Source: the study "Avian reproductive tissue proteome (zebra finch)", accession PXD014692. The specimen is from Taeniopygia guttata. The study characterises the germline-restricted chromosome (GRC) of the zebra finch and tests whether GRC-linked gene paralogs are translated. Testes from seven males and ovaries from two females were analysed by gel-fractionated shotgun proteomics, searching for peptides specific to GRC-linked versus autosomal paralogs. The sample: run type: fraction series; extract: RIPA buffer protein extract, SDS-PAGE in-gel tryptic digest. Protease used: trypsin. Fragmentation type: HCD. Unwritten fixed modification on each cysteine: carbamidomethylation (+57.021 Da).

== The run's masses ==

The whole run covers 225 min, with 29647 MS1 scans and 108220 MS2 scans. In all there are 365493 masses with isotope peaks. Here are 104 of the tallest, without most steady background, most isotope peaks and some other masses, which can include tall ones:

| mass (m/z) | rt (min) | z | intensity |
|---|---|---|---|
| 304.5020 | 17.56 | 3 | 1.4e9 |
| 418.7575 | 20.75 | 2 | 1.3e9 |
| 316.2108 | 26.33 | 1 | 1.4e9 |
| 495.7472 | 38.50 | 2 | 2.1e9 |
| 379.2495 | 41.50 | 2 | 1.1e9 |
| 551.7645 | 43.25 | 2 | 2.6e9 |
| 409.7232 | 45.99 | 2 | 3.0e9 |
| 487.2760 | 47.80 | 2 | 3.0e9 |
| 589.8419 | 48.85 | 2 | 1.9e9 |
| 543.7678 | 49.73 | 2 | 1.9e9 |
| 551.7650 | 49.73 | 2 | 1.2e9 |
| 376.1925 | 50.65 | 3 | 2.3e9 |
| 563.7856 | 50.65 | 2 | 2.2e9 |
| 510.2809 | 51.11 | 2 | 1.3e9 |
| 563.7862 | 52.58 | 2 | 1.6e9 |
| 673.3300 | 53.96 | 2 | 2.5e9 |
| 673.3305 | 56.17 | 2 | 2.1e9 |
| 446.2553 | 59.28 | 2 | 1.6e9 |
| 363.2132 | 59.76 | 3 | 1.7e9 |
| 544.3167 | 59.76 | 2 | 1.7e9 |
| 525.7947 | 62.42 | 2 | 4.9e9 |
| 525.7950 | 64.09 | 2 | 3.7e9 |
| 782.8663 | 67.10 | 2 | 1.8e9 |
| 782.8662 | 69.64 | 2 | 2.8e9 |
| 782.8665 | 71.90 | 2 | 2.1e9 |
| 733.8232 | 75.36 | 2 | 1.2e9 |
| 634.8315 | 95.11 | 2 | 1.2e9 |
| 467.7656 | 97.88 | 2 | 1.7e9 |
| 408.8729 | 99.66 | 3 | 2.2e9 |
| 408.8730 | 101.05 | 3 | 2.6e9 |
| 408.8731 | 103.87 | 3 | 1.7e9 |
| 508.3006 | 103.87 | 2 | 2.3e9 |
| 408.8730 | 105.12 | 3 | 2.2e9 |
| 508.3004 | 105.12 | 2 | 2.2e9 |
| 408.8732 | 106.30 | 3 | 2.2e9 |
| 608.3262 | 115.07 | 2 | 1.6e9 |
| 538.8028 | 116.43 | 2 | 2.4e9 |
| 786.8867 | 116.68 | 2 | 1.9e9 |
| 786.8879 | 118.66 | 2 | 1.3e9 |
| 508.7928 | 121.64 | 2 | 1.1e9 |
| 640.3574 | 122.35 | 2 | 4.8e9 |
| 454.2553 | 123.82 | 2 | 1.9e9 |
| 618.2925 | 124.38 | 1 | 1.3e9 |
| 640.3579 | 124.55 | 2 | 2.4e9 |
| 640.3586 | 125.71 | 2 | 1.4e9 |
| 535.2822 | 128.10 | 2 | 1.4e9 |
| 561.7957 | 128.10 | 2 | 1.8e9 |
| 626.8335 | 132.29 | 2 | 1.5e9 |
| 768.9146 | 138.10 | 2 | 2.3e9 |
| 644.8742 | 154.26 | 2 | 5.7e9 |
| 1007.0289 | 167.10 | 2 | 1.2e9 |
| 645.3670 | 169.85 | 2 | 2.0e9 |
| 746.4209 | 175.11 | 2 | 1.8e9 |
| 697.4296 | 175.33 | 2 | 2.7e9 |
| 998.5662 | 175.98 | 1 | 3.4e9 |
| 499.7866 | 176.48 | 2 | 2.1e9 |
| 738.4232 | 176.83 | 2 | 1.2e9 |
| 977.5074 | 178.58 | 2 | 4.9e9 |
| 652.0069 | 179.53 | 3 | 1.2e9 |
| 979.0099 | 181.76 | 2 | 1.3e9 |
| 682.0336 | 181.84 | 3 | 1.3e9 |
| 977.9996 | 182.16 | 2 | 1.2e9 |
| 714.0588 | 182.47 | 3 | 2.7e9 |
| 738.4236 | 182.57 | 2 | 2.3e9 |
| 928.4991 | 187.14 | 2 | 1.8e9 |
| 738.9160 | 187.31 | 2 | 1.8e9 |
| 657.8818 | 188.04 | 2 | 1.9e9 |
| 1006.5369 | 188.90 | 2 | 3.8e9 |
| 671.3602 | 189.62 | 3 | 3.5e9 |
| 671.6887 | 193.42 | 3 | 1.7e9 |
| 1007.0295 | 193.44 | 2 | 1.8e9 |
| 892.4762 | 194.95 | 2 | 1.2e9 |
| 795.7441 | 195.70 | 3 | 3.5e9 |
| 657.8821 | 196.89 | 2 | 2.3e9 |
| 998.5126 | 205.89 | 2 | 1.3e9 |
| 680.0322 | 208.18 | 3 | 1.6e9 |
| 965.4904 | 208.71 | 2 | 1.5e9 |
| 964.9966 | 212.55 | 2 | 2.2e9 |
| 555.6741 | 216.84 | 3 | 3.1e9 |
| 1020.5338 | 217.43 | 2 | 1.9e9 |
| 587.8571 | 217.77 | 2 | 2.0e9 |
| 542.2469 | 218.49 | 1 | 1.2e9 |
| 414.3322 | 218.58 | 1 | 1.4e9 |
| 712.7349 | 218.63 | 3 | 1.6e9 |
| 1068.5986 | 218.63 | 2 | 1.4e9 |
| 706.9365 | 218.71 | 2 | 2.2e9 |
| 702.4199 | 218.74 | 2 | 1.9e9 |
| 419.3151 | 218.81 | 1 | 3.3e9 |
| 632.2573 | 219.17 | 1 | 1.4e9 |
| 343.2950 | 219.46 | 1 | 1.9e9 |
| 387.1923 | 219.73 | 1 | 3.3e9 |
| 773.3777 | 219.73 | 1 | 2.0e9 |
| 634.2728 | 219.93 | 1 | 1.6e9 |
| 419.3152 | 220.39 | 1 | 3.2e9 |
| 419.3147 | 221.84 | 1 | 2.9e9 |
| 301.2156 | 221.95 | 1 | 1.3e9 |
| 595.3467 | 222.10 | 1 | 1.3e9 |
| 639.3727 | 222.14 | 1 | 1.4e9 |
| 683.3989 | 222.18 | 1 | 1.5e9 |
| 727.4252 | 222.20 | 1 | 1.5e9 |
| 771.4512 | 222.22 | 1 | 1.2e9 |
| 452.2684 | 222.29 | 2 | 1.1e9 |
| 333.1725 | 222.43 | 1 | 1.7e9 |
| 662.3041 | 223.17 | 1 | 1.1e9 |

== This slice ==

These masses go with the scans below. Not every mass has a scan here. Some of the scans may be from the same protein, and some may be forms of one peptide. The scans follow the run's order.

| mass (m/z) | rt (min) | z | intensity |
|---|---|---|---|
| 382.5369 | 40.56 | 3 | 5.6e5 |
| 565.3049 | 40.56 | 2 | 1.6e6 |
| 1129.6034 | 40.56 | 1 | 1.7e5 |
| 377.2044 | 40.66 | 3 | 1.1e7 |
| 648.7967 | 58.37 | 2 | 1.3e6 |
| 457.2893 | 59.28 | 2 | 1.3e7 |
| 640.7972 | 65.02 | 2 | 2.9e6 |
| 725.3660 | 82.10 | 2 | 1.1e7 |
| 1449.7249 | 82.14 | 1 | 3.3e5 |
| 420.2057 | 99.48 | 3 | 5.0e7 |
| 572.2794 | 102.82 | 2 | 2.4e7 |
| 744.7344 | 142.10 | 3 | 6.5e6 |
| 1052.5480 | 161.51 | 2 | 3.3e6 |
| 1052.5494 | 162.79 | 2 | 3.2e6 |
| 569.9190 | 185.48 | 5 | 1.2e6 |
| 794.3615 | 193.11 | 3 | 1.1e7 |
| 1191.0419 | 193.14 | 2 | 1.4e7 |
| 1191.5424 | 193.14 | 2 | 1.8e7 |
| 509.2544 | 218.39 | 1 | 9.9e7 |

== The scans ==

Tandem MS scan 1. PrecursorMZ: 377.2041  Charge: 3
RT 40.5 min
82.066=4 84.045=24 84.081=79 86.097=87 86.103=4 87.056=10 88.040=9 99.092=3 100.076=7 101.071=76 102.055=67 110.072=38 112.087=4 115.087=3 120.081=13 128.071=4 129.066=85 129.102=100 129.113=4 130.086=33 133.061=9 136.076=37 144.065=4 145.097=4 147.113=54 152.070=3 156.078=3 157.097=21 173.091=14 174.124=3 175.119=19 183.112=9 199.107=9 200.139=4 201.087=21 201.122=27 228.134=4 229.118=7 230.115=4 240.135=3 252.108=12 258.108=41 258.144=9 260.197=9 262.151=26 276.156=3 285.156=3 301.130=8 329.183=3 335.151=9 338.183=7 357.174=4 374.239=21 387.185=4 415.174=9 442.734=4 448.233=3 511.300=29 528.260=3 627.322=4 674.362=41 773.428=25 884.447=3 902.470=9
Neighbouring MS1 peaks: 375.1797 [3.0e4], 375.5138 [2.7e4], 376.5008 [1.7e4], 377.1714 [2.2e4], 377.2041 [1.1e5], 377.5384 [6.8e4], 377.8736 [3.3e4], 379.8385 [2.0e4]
Fragment matches: 147.11 y_1 +K; 260.20 y_2 +L; 374.24 y_3 +N; 511.30 y_4 +H; 674.36 y_5 +Y; 773.43 y_6 +V; 902.47 y_7 +E; 157.10 b_2 +VG; 228.13 b_3 +A; 357.17 b_4 +E; 130.09 y_1-NH3; 442.73 y_7-H2O++; 129.10 a_2; 200.14 a_3; 329.18 a_4; 101.07 internal-GA-CO; 129.07 internal-GA; 173.09 internal-AE-CO; 201.09 internal-AE; 201.12 internal-EV-CO; 229.12 internal-EV; 252.11 internal-HN; 258.11 internal-GAE; 301.13 internal-YH; 415.17 internal-YHN; 528.26 internal-YHNL; 84.05 Imm-E-H2O; 84.08 Imm-K-NH3; 86.10 Imm-L/I; 87.06 Imm-N; 102.06 Imm-E; 110.07 Imm-H; 136.08 Imm-Y
Ranking:
- VGAEVYHNLK | firm, 99%
From: phosphopyruvate hydratase (ENO1, H0Z098)

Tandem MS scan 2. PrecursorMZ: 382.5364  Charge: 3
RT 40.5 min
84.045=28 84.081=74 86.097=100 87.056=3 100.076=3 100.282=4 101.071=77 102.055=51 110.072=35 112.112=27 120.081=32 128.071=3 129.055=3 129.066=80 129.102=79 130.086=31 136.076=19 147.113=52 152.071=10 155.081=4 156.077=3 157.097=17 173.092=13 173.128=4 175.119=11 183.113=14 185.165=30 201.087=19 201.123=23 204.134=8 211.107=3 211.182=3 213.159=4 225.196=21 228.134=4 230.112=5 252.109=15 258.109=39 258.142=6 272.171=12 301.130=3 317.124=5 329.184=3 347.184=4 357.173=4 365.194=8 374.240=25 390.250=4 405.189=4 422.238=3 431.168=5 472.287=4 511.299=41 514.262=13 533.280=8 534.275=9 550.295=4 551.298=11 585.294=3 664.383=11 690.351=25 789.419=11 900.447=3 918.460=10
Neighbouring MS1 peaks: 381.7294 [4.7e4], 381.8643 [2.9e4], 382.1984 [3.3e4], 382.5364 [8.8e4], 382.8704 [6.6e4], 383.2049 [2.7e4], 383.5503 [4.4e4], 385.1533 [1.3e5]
Fragment matches: 147.11 y_1 +K; 374.24 y_3 +NL; 690.35 y_5 +YH(+15.99); 789.42 y_6 +V; 918.46 y_7 +E; 157.10 b_2 +VG; 228.13 b_3 +A; 357.17 b_4 +E; 130.09 y_1-NH3; 900.45 y_7-H2O; 129.10 a_2; 258.11 internal-GAE; 431.17 internal-YH(+15.99)N; 84.05 Imm-E-H2O; 84.08 Imm-K-NH3; 86.10 Imm-L/I; 87.06 Imm-N; 102.06 Imm-E; 110.07 Imm-H; 136.08 Imm-Y
Ranking:
- VGAEVYH(+15.99)NLK | speculative, 35%
- another sequence or form | fair, 65%
From: phosphopyruvate hydratase (ENO1, H0Z098), if the peptide is right

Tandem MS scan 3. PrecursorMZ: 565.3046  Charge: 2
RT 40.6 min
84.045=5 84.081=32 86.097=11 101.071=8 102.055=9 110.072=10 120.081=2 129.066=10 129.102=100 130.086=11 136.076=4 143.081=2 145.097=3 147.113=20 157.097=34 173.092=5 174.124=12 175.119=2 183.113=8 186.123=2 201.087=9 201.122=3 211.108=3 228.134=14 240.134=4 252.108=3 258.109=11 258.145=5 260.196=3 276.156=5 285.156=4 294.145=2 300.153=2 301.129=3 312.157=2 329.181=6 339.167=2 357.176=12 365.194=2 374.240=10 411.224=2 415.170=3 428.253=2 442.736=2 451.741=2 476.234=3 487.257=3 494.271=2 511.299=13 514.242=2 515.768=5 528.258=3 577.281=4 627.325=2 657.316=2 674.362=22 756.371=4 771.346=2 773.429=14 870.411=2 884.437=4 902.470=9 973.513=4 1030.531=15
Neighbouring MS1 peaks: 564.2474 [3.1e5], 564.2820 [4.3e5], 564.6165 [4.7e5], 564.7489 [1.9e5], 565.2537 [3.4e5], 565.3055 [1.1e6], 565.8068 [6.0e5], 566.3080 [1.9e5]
Same neutral mass as scan 1, in a different charge state and at about the same time. Shared peaks include that scan's b_4, y_1, y_2, y_3, y_4, y_5, y_6 and y_7.
Fragment matches: 147.11 y_1 +K; 260.20 y_2 +L; 374.24 y_3 +N; 511.30 y_4 +H; 674.36 y_5 +Y; 773.43 y_6 +V; 902.47 y_7 +E; 451.74 y_7++; 973.51 y_8 +A; 487.26 y_8++; 1030.53 y_9 +G; 515.77 y_9++; 157.10 b_2 +VG; 228.13 b_3 +A; 357.18 b_4 +E; 756.37 b_7 +VYH; 870.41 b_8 +N; 130.09 y_1-NH3; 494.27 y_4-NH3; 442.74 y_7-H2O++; 339.17 b_4-H2O; 129.10 a_2; 329.18 a_4; 101.07 internal-GA-CO; 129.07 internal-GA; 173.09 internal-AE-CO; 201.09 internal-AE; 252.11 internal-HN; 258.11 internal-GAE; 300.15 internal-AEV; 301.13 internal-YH; 365.19 internal-HNL; 415.17 internal-YHN; 514.24 internal-VYHN; 528.26 internal-YHNL; 84.05 Imm-E-H2O; 84.08 Imm-K-NH3; 86.10 Imm-L/I; 102.06 Imm-E; 110.07 Imm-H; 136.08 Imm-Y
Ranking:
- VGAEVYHNLK | firm, 99%
From: phosphopyruvate hydratase (ENO1, H0Z098)

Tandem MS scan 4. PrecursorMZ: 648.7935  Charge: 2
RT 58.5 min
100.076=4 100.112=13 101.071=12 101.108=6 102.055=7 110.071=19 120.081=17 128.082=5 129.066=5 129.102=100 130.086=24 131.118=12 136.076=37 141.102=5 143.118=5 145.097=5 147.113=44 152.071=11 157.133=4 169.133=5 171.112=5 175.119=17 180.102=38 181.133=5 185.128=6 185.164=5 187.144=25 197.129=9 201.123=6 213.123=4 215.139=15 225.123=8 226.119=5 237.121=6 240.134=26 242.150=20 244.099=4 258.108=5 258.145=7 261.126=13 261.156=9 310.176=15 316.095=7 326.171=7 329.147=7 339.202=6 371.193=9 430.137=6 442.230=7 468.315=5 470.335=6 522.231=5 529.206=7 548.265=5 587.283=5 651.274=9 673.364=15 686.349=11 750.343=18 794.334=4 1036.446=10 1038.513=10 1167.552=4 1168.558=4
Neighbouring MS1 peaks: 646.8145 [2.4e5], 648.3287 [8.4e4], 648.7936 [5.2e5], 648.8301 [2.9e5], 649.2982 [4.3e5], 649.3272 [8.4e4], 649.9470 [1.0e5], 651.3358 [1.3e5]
Fragment matches: 147.11 y_1 +K; 261.16 y_2 +N; 548.27 y_5 +GTE; 794.33 y_7 +MD; 261.13 b_2 +LM(+15.99); 129.10 y_1-H2O; 130.09 y_1-NH3; 197.13 b_2-CH4SO; 101.11 Imm-K; 102.06 Imm-E
Ranking:
- LM(+15.99)LEMDGTENK | good, 90%
From: phosphopyruvate hydratase (ENO1, H0Z098)

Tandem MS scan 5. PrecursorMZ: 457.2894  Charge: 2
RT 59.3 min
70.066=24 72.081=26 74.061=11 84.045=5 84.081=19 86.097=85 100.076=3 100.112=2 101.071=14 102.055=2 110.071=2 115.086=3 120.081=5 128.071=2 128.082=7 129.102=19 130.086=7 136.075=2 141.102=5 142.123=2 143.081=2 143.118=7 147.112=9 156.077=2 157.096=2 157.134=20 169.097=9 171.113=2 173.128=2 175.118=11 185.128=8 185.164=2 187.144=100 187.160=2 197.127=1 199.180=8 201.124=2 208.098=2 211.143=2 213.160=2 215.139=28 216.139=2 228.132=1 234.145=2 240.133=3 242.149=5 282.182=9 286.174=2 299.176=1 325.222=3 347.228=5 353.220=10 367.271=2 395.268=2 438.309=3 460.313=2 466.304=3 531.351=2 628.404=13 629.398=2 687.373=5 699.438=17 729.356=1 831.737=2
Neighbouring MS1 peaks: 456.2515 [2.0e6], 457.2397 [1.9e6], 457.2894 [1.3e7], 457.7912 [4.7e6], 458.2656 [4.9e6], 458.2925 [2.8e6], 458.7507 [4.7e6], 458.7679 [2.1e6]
Fragment matches: 147.11 y_1 +K; 234.15 y_2 +S; 347.23 y_3 +I; 460.31 y_4 +L; 531.35 y_5 +A; 628.40 y_6 +P; 699.44 y_7 +A; 215.14 b_2 +TI; 286.17 b_3 +A; 129.10 y_1-H2O; 130.09 y_1-NH3; 197.13 b_2-H2O; 74.06 a_1; 187.14 a_2; 141.10 internal-AP-CO; 157.13 internal-IA-CO; 169.10 internal-AP; 173.13 internal-IS-CO; 185.13 internal-IA; 201.12 internal-IS; 240.13 internal-APA; 282.18 internal-IAP; 353.22 internal-IAPA; 395.27 internal-PALI; 70.07 Imm-P; 84.08 Imm-K-NH3; 86.10 Imm-L/I
Ranking:
- TIAPALISK | firm, 99%
From: phosphopyruvate hydratase (ENO1, H0Z098)

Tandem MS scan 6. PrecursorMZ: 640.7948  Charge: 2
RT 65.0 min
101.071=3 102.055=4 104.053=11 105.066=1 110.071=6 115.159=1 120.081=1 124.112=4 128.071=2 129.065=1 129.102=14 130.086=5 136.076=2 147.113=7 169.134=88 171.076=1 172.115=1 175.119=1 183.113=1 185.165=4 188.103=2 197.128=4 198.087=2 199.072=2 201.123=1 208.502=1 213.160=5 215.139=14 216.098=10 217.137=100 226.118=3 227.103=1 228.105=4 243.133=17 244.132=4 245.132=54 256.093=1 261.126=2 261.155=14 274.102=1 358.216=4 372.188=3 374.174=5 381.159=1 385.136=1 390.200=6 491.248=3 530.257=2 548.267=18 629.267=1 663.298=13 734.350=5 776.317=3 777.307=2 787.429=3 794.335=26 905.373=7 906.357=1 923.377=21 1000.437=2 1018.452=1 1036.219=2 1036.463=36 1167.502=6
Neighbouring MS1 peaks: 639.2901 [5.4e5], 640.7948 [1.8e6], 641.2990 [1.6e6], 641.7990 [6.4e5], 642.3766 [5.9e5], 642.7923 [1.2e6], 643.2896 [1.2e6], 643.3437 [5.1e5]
Relative to scan 4, the neutral mass is about 16.00 Da lighter. Shared peaks include scan 4's y_1, y_2, y_5 and y_7. Shifted by that mass: that scan's b_2 to 245.13.
Fragment matches: 147.11 y_1 +K; 261.16 y_2 +N; 390.20 y_3 +E; 491.25 y_4 +T; 548.27 y_5 +G; 663.30 y_6 +D; 794.34 y_7 +M; 923.38 y_8 +E; 1036.46 y_9 +L; 1167.50 y_10 +M; 245.13 b_2 +LM; 358.22 b_3 +L; 129.10 y_1-H2O; 130.09 y_1-NH3; 244.13 y_2-NH3; 372.19 y_3-H2O; 530.26 y_5-H2O; 776.32 y_7-H2O; 777.31 y_7-NH3; 905.37 y_8-H2O; 906.36 y_8-NH3; 1018.45 y_9-H2O; 217.14 a_2; 215.14 internal-LE-CO; 243.13 internal-LE; 256.09 internal-DGT-H2O; 274.10 internal-DGT; 374.17 internal-MLE; 102.06 Imm-E; 104.05 Imm-M
Ranking:
- LMLEMDGTENK | firm, 99%
From: phosphopyruvate hydratase (ENO1, H0Z098)

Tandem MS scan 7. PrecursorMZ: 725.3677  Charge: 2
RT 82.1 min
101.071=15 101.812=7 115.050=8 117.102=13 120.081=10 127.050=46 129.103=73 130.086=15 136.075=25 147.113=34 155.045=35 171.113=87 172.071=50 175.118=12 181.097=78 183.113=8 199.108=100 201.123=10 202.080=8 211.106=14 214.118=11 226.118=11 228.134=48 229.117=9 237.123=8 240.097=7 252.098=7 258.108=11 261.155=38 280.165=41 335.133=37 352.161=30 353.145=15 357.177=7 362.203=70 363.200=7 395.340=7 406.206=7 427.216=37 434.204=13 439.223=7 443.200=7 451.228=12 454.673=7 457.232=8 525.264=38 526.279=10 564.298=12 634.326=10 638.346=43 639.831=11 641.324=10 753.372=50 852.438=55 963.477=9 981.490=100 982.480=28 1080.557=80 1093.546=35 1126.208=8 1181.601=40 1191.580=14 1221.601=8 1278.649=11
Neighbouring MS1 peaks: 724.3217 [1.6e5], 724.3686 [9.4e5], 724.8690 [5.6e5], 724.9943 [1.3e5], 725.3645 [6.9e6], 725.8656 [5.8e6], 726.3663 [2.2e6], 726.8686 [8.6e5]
Fragment matches: 147.11 y_1 +K; 261.16 y_2 +N; 362.20 y_3 +T; 525.26 y_4 +Y; 638.35 y_5 +L; 753.37 y_6 +D; 852.44 y_7 +V; 981.49 y_8 +E; 1080.56 y_9 +V; 1181.60 y_10 +T; 1278.65 y_11 +P; 639.83 y_11++; 172.07 b_2 +GN; 129.10 y_1-H2O; 130.09 y_1-NH3; 963.48 y_8-H2O; 155.05 b_2-NH3; 252.10 b_3-NH3; 352.16 b_4-H2O; 353.15 b_4-NH3; 451.23 b_5-H2O; 171.11 internal-PT-CO; 181.10 internal-PT-H2O; 183.11 internal-TV-H2O; 199.11 internal-PT; 201.12 internal-TV; 211.11 internal-VE-H2O; 229.12 internal-VE; 427.22 internal-PTVE; 136.08 Imm-Y
Ranking:
- GNPTVEVDLYTNK | firm, 99%
From: phosphopyruvate hydratase (ENO1, H0Z098)

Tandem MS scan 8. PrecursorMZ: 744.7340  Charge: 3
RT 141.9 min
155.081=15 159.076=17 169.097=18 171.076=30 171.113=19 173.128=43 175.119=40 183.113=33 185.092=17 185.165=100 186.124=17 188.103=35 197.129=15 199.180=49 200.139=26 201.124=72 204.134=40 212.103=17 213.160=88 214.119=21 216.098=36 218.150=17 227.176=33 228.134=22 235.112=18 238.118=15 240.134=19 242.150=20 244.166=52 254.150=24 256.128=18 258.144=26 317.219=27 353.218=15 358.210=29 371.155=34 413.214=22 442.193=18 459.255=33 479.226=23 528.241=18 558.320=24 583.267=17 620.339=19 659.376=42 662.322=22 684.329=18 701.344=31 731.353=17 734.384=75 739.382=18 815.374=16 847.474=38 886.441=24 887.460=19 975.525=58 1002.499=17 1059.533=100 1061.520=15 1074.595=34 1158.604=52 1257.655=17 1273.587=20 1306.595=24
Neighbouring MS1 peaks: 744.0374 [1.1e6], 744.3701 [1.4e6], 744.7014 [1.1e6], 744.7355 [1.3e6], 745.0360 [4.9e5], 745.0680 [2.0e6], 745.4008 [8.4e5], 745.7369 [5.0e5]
Fragment matches: 244.17 y_2 +PK; 358.21 y_3 +N; 459.26 y_4 +T; 558.32 y_5 +V; 659.38 y_6 +T; 1002.50 y_9 +DDL; 1059.53 y_10 +G; 1158.60 y_11 +V; 1257.66 y_12 +V; 620.34 b_6; 734.38 b_7 +N; 847.47 b_8 +I; 975.53 b_9 +Q; 1074.60 b_10 +V; 887.46 b_17++
Ranking:
- KFTGSVNIQVVGDDLTVTNPK | firm, 99%
From: phosphopyruvate hydratase (ENO1, H0Z098)

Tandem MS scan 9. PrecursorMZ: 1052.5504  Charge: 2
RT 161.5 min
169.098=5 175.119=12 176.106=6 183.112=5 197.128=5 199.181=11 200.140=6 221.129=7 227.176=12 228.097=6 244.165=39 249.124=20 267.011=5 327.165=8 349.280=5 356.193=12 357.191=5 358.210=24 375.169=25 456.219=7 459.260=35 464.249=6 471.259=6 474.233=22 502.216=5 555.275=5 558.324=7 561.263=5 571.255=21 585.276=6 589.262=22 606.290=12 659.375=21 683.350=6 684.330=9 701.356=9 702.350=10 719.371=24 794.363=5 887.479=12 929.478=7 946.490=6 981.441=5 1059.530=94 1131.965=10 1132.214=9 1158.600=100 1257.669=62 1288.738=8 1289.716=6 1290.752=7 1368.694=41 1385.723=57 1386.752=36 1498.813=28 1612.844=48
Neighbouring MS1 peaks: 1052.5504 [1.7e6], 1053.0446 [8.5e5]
Relative to scan 8, the neutral mass is about 128.09 Da lighter. The peaks in common include scan 8's y_2, y_3, y_4, y_5, y_6, y_10, y_11 and y_12. Moved by the same mass: that scan's b_7 to 606.29 (b_6 here), b_8 to 719.37 (b_7 here), b_10 to 946.49 (b_9 here).
Fragment matches: 244.17 y_2 +PK; 358.21 y_3 +N; 459.26 y_4 +T; 558.32 y_5 +V; 659.38 y_6 +T; 887.48 y_8 +DL; 1059.53 y_10 +GD; 1158.60 y_11 +V; 1257.67 y_12 +V; 1385.72 y_13 +Q; 1498.81 y_14 +I; 1612.84 y_15 +N; 249.12 b_2 +FT; 606.29 b_6; 719.37 b_7 +I; 946.49 b_9 +QV; 1368.69 y_13-NH3; 375.17 b_4-H2O; 474.23 b_5-H2O; 589.26 b_6-NH3; 701.36 b_7-H2O; 702.35 b_7-NH3; 929.48 b_9-NH3; 221.13 a_2; 356.19 internal-NIQ
Ranking:
- FTGSVNIQVVGDDLTVTNPK | firm, 99%
From: phosphopyruvate hydratase (ENO1, H0Z098)

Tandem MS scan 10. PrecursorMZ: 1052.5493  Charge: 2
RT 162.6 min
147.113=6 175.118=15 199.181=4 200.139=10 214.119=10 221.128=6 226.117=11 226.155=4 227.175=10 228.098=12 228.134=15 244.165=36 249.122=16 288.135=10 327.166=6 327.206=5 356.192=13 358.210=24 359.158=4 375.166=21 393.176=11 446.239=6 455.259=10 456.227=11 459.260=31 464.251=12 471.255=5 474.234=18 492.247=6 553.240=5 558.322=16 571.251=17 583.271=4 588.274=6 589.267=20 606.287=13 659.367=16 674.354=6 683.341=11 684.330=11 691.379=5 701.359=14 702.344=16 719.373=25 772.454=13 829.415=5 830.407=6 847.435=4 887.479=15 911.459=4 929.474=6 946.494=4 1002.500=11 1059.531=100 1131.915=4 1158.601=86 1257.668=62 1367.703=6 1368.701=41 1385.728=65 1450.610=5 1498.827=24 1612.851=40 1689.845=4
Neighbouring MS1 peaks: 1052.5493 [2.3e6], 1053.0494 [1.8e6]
Same precursor as scan 9. The peaks in common include scan 9's y_6, y_8, y_10, y_11, y_12, y_13, y_14 and y_15.
Fragment matches: 147.11 y_1 +K; 244.17 y_2 +P; 358.21 y_3 +N; 459.26 y_4 +T; 558.32 y_5 +V; 659.37 y_6 +T; 772.45 y_7 +L; 887.48 y_8 +D; 1002.50 y_9 +D; 1059.53 y_10 +G; 1158.60 y_11 +V; 1257.67 y_12 +V; 1385.73 y_13 +Q; 1498.83 y_14 +I; 1612.85 y_15 +N; 249.12 b_2 +FT; 393.18 b_4 +GS; 492.25 b_5 +V; 606.29 b_6 +N; 719.37 b_7 +I; 847.44 b_8 +Q; 946.49 b_9 +V; 226.16 y_2-H2O; 1367.70 y_13-H2O; 1368.70 y_13-NH3; 288.14 b_3-H2O; 375.17 b_4-H2O; 474.23 b_5-H2O; 588.27 b_6-H2O; 589.27 b_6-NH3; 701.36 b_7-H2O; 702.34 b_7-NH3; 829.42 b_8-H2O; 830.41 b_8-NH3; 929.47 b_9-NH3; 221.13 a_2; 464.25 a_5; 691.38 a_7; 200.14 internal-NI-CO; 214.12 internal-VN; 228.13 internal-NI; 356.19 internal-NIQ; 455.26 internal-VNIQ
Ranking:
- FTGSVNIQVVGDDLTVTNPK | firm, 99%
From: phosphopyruvate hydratase (ENO1, H0Z098)

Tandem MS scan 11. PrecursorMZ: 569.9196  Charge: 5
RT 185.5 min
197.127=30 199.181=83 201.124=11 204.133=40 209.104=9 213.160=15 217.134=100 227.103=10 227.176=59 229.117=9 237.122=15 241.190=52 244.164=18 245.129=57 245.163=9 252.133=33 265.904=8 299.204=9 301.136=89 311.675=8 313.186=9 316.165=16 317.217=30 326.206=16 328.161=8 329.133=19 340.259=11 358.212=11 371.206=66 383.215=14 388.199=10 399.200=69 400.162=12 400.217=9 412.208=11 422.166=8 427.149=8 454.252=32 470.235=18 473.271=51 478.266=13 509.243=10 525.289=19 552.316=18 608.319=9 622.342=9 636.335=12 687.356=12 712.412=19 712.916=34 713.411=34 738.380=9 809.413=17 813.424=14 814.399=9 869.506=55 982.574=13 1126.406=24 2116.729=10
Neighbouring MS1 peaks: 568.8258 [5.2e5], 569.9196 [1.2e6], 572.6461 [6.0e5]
Fragment matches: no assignments
Ranking: no reliable match

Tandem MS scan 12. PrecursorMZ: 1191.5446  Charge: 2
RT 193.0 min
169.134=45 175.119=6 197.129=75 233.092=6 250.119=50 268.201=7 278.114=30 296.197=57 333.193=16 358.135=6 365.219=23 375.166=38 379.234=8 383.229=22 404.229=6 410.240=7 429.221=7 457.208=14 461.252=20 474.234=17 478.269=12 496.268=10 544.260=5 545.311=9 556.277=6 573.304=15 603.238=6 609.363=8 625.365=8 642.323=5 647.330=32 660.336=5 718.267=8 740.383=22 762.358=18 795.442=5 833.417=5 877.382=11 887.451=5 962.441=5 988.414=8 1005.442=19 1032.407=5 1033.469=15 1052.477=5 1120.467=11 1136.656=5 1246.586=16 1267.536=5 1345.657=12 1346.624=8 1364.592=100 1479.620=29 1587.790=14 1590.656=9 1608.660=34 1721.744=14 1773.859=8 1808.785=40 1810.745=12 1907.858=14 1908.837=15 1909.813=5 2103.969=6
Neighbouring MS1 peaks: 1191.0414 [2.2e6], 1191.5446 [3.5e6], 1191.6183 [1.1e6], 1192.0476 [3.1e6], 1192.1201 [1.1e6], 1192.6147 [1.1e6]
Fragment matches: 333.19 y_2 +WK; 404.23 y_3 +A; 461.25 y_4 +G; 647.33 y_5 +W; 762.36 y_6 +D; 877.38 y_7 +D; 1005.44 y_8 +Q; 1120.47 y_9 +D; 1267.54 y_10 +F; 1364.59 y_11 +P; 1479.62 y_12 +D; 1608.66 y_13 +E; 1721.74 y_14 +I; 1808.79 y_15 +S; 1907.86 y_16 +V; 2103.97 y_18 +PV; 1052.48 y_18++; 278.11 b_2 +NY; 375.17 b_3 +P; 474.23 b_4 +V; 573.30 b_5 +V; 660.34 b_6 +S; 988.41 y_8-NH3; 1590.66 y_13-H2O; 358.14 b_3-NH3; 457.21 b_4-NH3; 556.28 b_5-NH3; 642.32 b_6-H2O; 250.12 a_2; 545.31 a_5; 169.13 internal-PV-CO; 197.13 internal-PV; 296.20 internal-PVV; 383.23 internal-PVVS; 603.24 internal-PFDQD; 718.27 internal-PFDQDD
Ranking:
- NYPVVSIEDPFDQDDWGAWK isolated at M+1 | firm, 99%
From: phosphopyruvate hydratase (ENO1, H0Z098)

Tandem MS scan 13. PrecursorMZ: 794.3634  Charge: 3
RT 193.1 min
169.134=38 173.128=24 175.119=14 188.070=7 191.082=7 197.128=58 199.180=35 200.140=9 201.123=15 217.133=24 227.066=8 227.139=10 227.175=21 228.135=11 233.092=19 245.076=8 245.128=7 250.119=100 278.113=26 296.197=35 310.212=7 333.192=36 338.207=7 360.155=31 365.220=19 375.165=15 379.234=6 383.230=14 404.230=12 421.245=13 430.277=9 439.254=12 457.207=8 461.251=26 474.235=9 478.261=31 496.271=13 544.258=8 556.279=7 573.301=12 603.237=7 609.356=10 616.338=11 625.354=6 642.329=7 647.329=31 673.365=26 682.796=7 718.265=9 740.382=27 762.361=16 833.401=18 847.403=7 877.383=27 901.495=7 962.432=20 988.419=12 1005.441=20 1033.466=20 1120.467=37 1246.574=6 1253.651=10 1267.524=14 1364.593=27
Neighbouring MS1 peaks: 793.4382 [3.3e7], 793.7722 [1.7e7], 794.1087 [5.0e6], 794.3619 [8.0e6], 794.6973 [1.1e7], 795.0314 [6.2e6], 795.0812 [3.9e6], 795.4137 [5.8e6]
Fragment matches: 333.19 y_2 +WK; 404.23 y_3 +A; 461.25 y_4 +G; 647.33 y_5 +W; 762.36 y_6 +D; 877.38 y_7 +D; 1005.44 y_8 +Q; 1120.47 y_9 +D; 1267.52 y_10 +F; 1364.59 y_11 +P; 682.80 y_11++; 278.11 b_2 +NY; 375.17 b_3 +P; 474.24 b_4 +V; 573.30 b_5 +V; 988.42 y_8-NH3; 457.21 b_4-NH3; 556.28 b_5-NH3; 642.33 b_6-H2O; 250.12 a_2; 296.20 internal-PVV; 360.16 internal-DPF; 383.23 internal-PVVS; 603.24 internal-PFDQD; 625.35 internal-PVVSIE; 718.27 internal-PFDQDD
Ranking:
- NYPVVSIEDPFDQDDWGAWK | firm, 99%
From: phosphopyruvate hydratase (ENO1, H0Z098)

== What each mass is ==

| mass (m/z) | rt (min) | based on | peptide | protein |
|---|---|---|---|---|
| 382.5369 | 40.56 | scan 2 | VGAEVYH(+15.99)NLK (only a guess) | ENO1, if the peptide is right |
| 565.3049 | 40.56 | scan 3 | VGAEVYHNLK | ENO1 |
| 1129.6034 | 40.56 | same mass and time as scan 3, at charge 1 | VGAEVYHNLK | ENO1 |
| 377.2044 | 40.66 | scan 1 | VGAEVYHNLK | ENO1 |
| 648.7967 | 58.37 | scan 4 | LM(+15.99)LEMDGTENK | ENO1 |
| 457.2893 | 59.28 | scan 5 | TIAPALISK | ENO1 |
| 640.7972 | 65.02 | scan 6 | LMLEMDGTENK | ENO1 |
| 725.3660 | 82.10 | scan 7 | GNPTVEVDLYTNK | ENO1 |
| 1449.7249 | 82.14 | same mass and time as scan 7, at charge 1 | GNPTVEVDLYTNK | ENO1 |
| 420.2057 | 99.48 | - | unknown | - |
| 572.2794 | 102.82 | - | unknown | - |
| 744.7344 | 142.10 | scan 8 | KFTGSVNIQVVGDDLTVTNPK | ENO1 |
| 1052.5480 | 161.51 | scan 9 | FTGSVNIQVVGDDLTVTNPK | ENO1 |
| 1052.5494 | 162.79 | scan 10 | FTGSVNIQVVGDDLTVTNPK | ENO1 |
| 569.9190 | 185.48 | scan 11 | unknown | - |
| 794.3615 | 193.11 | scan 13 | NYPVVSIEDPFDQDDWGAWK | ENO1 |
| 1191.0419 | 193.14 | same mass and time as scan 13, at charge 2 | NYPVVSIEDPFDQDDWGAWK | ENO1 |
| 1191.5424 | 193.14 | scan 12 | NYPVVSIEDPFDQDDWGAWK isolated at M+1 | ENO1 |
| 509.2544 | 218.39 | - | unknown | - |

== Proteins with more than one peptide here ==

- Scans 1, 3, 4, 5, 6, 7, 8, 9, 10, 12 and 13: 7 peptides of phosphopyruvate hydratase (ENO1, H0Z098). These scans cover residues 65-77, 121-129, 142-152, 233-242 and 335-375 of its 483 residues. Scan 2 may belong here too.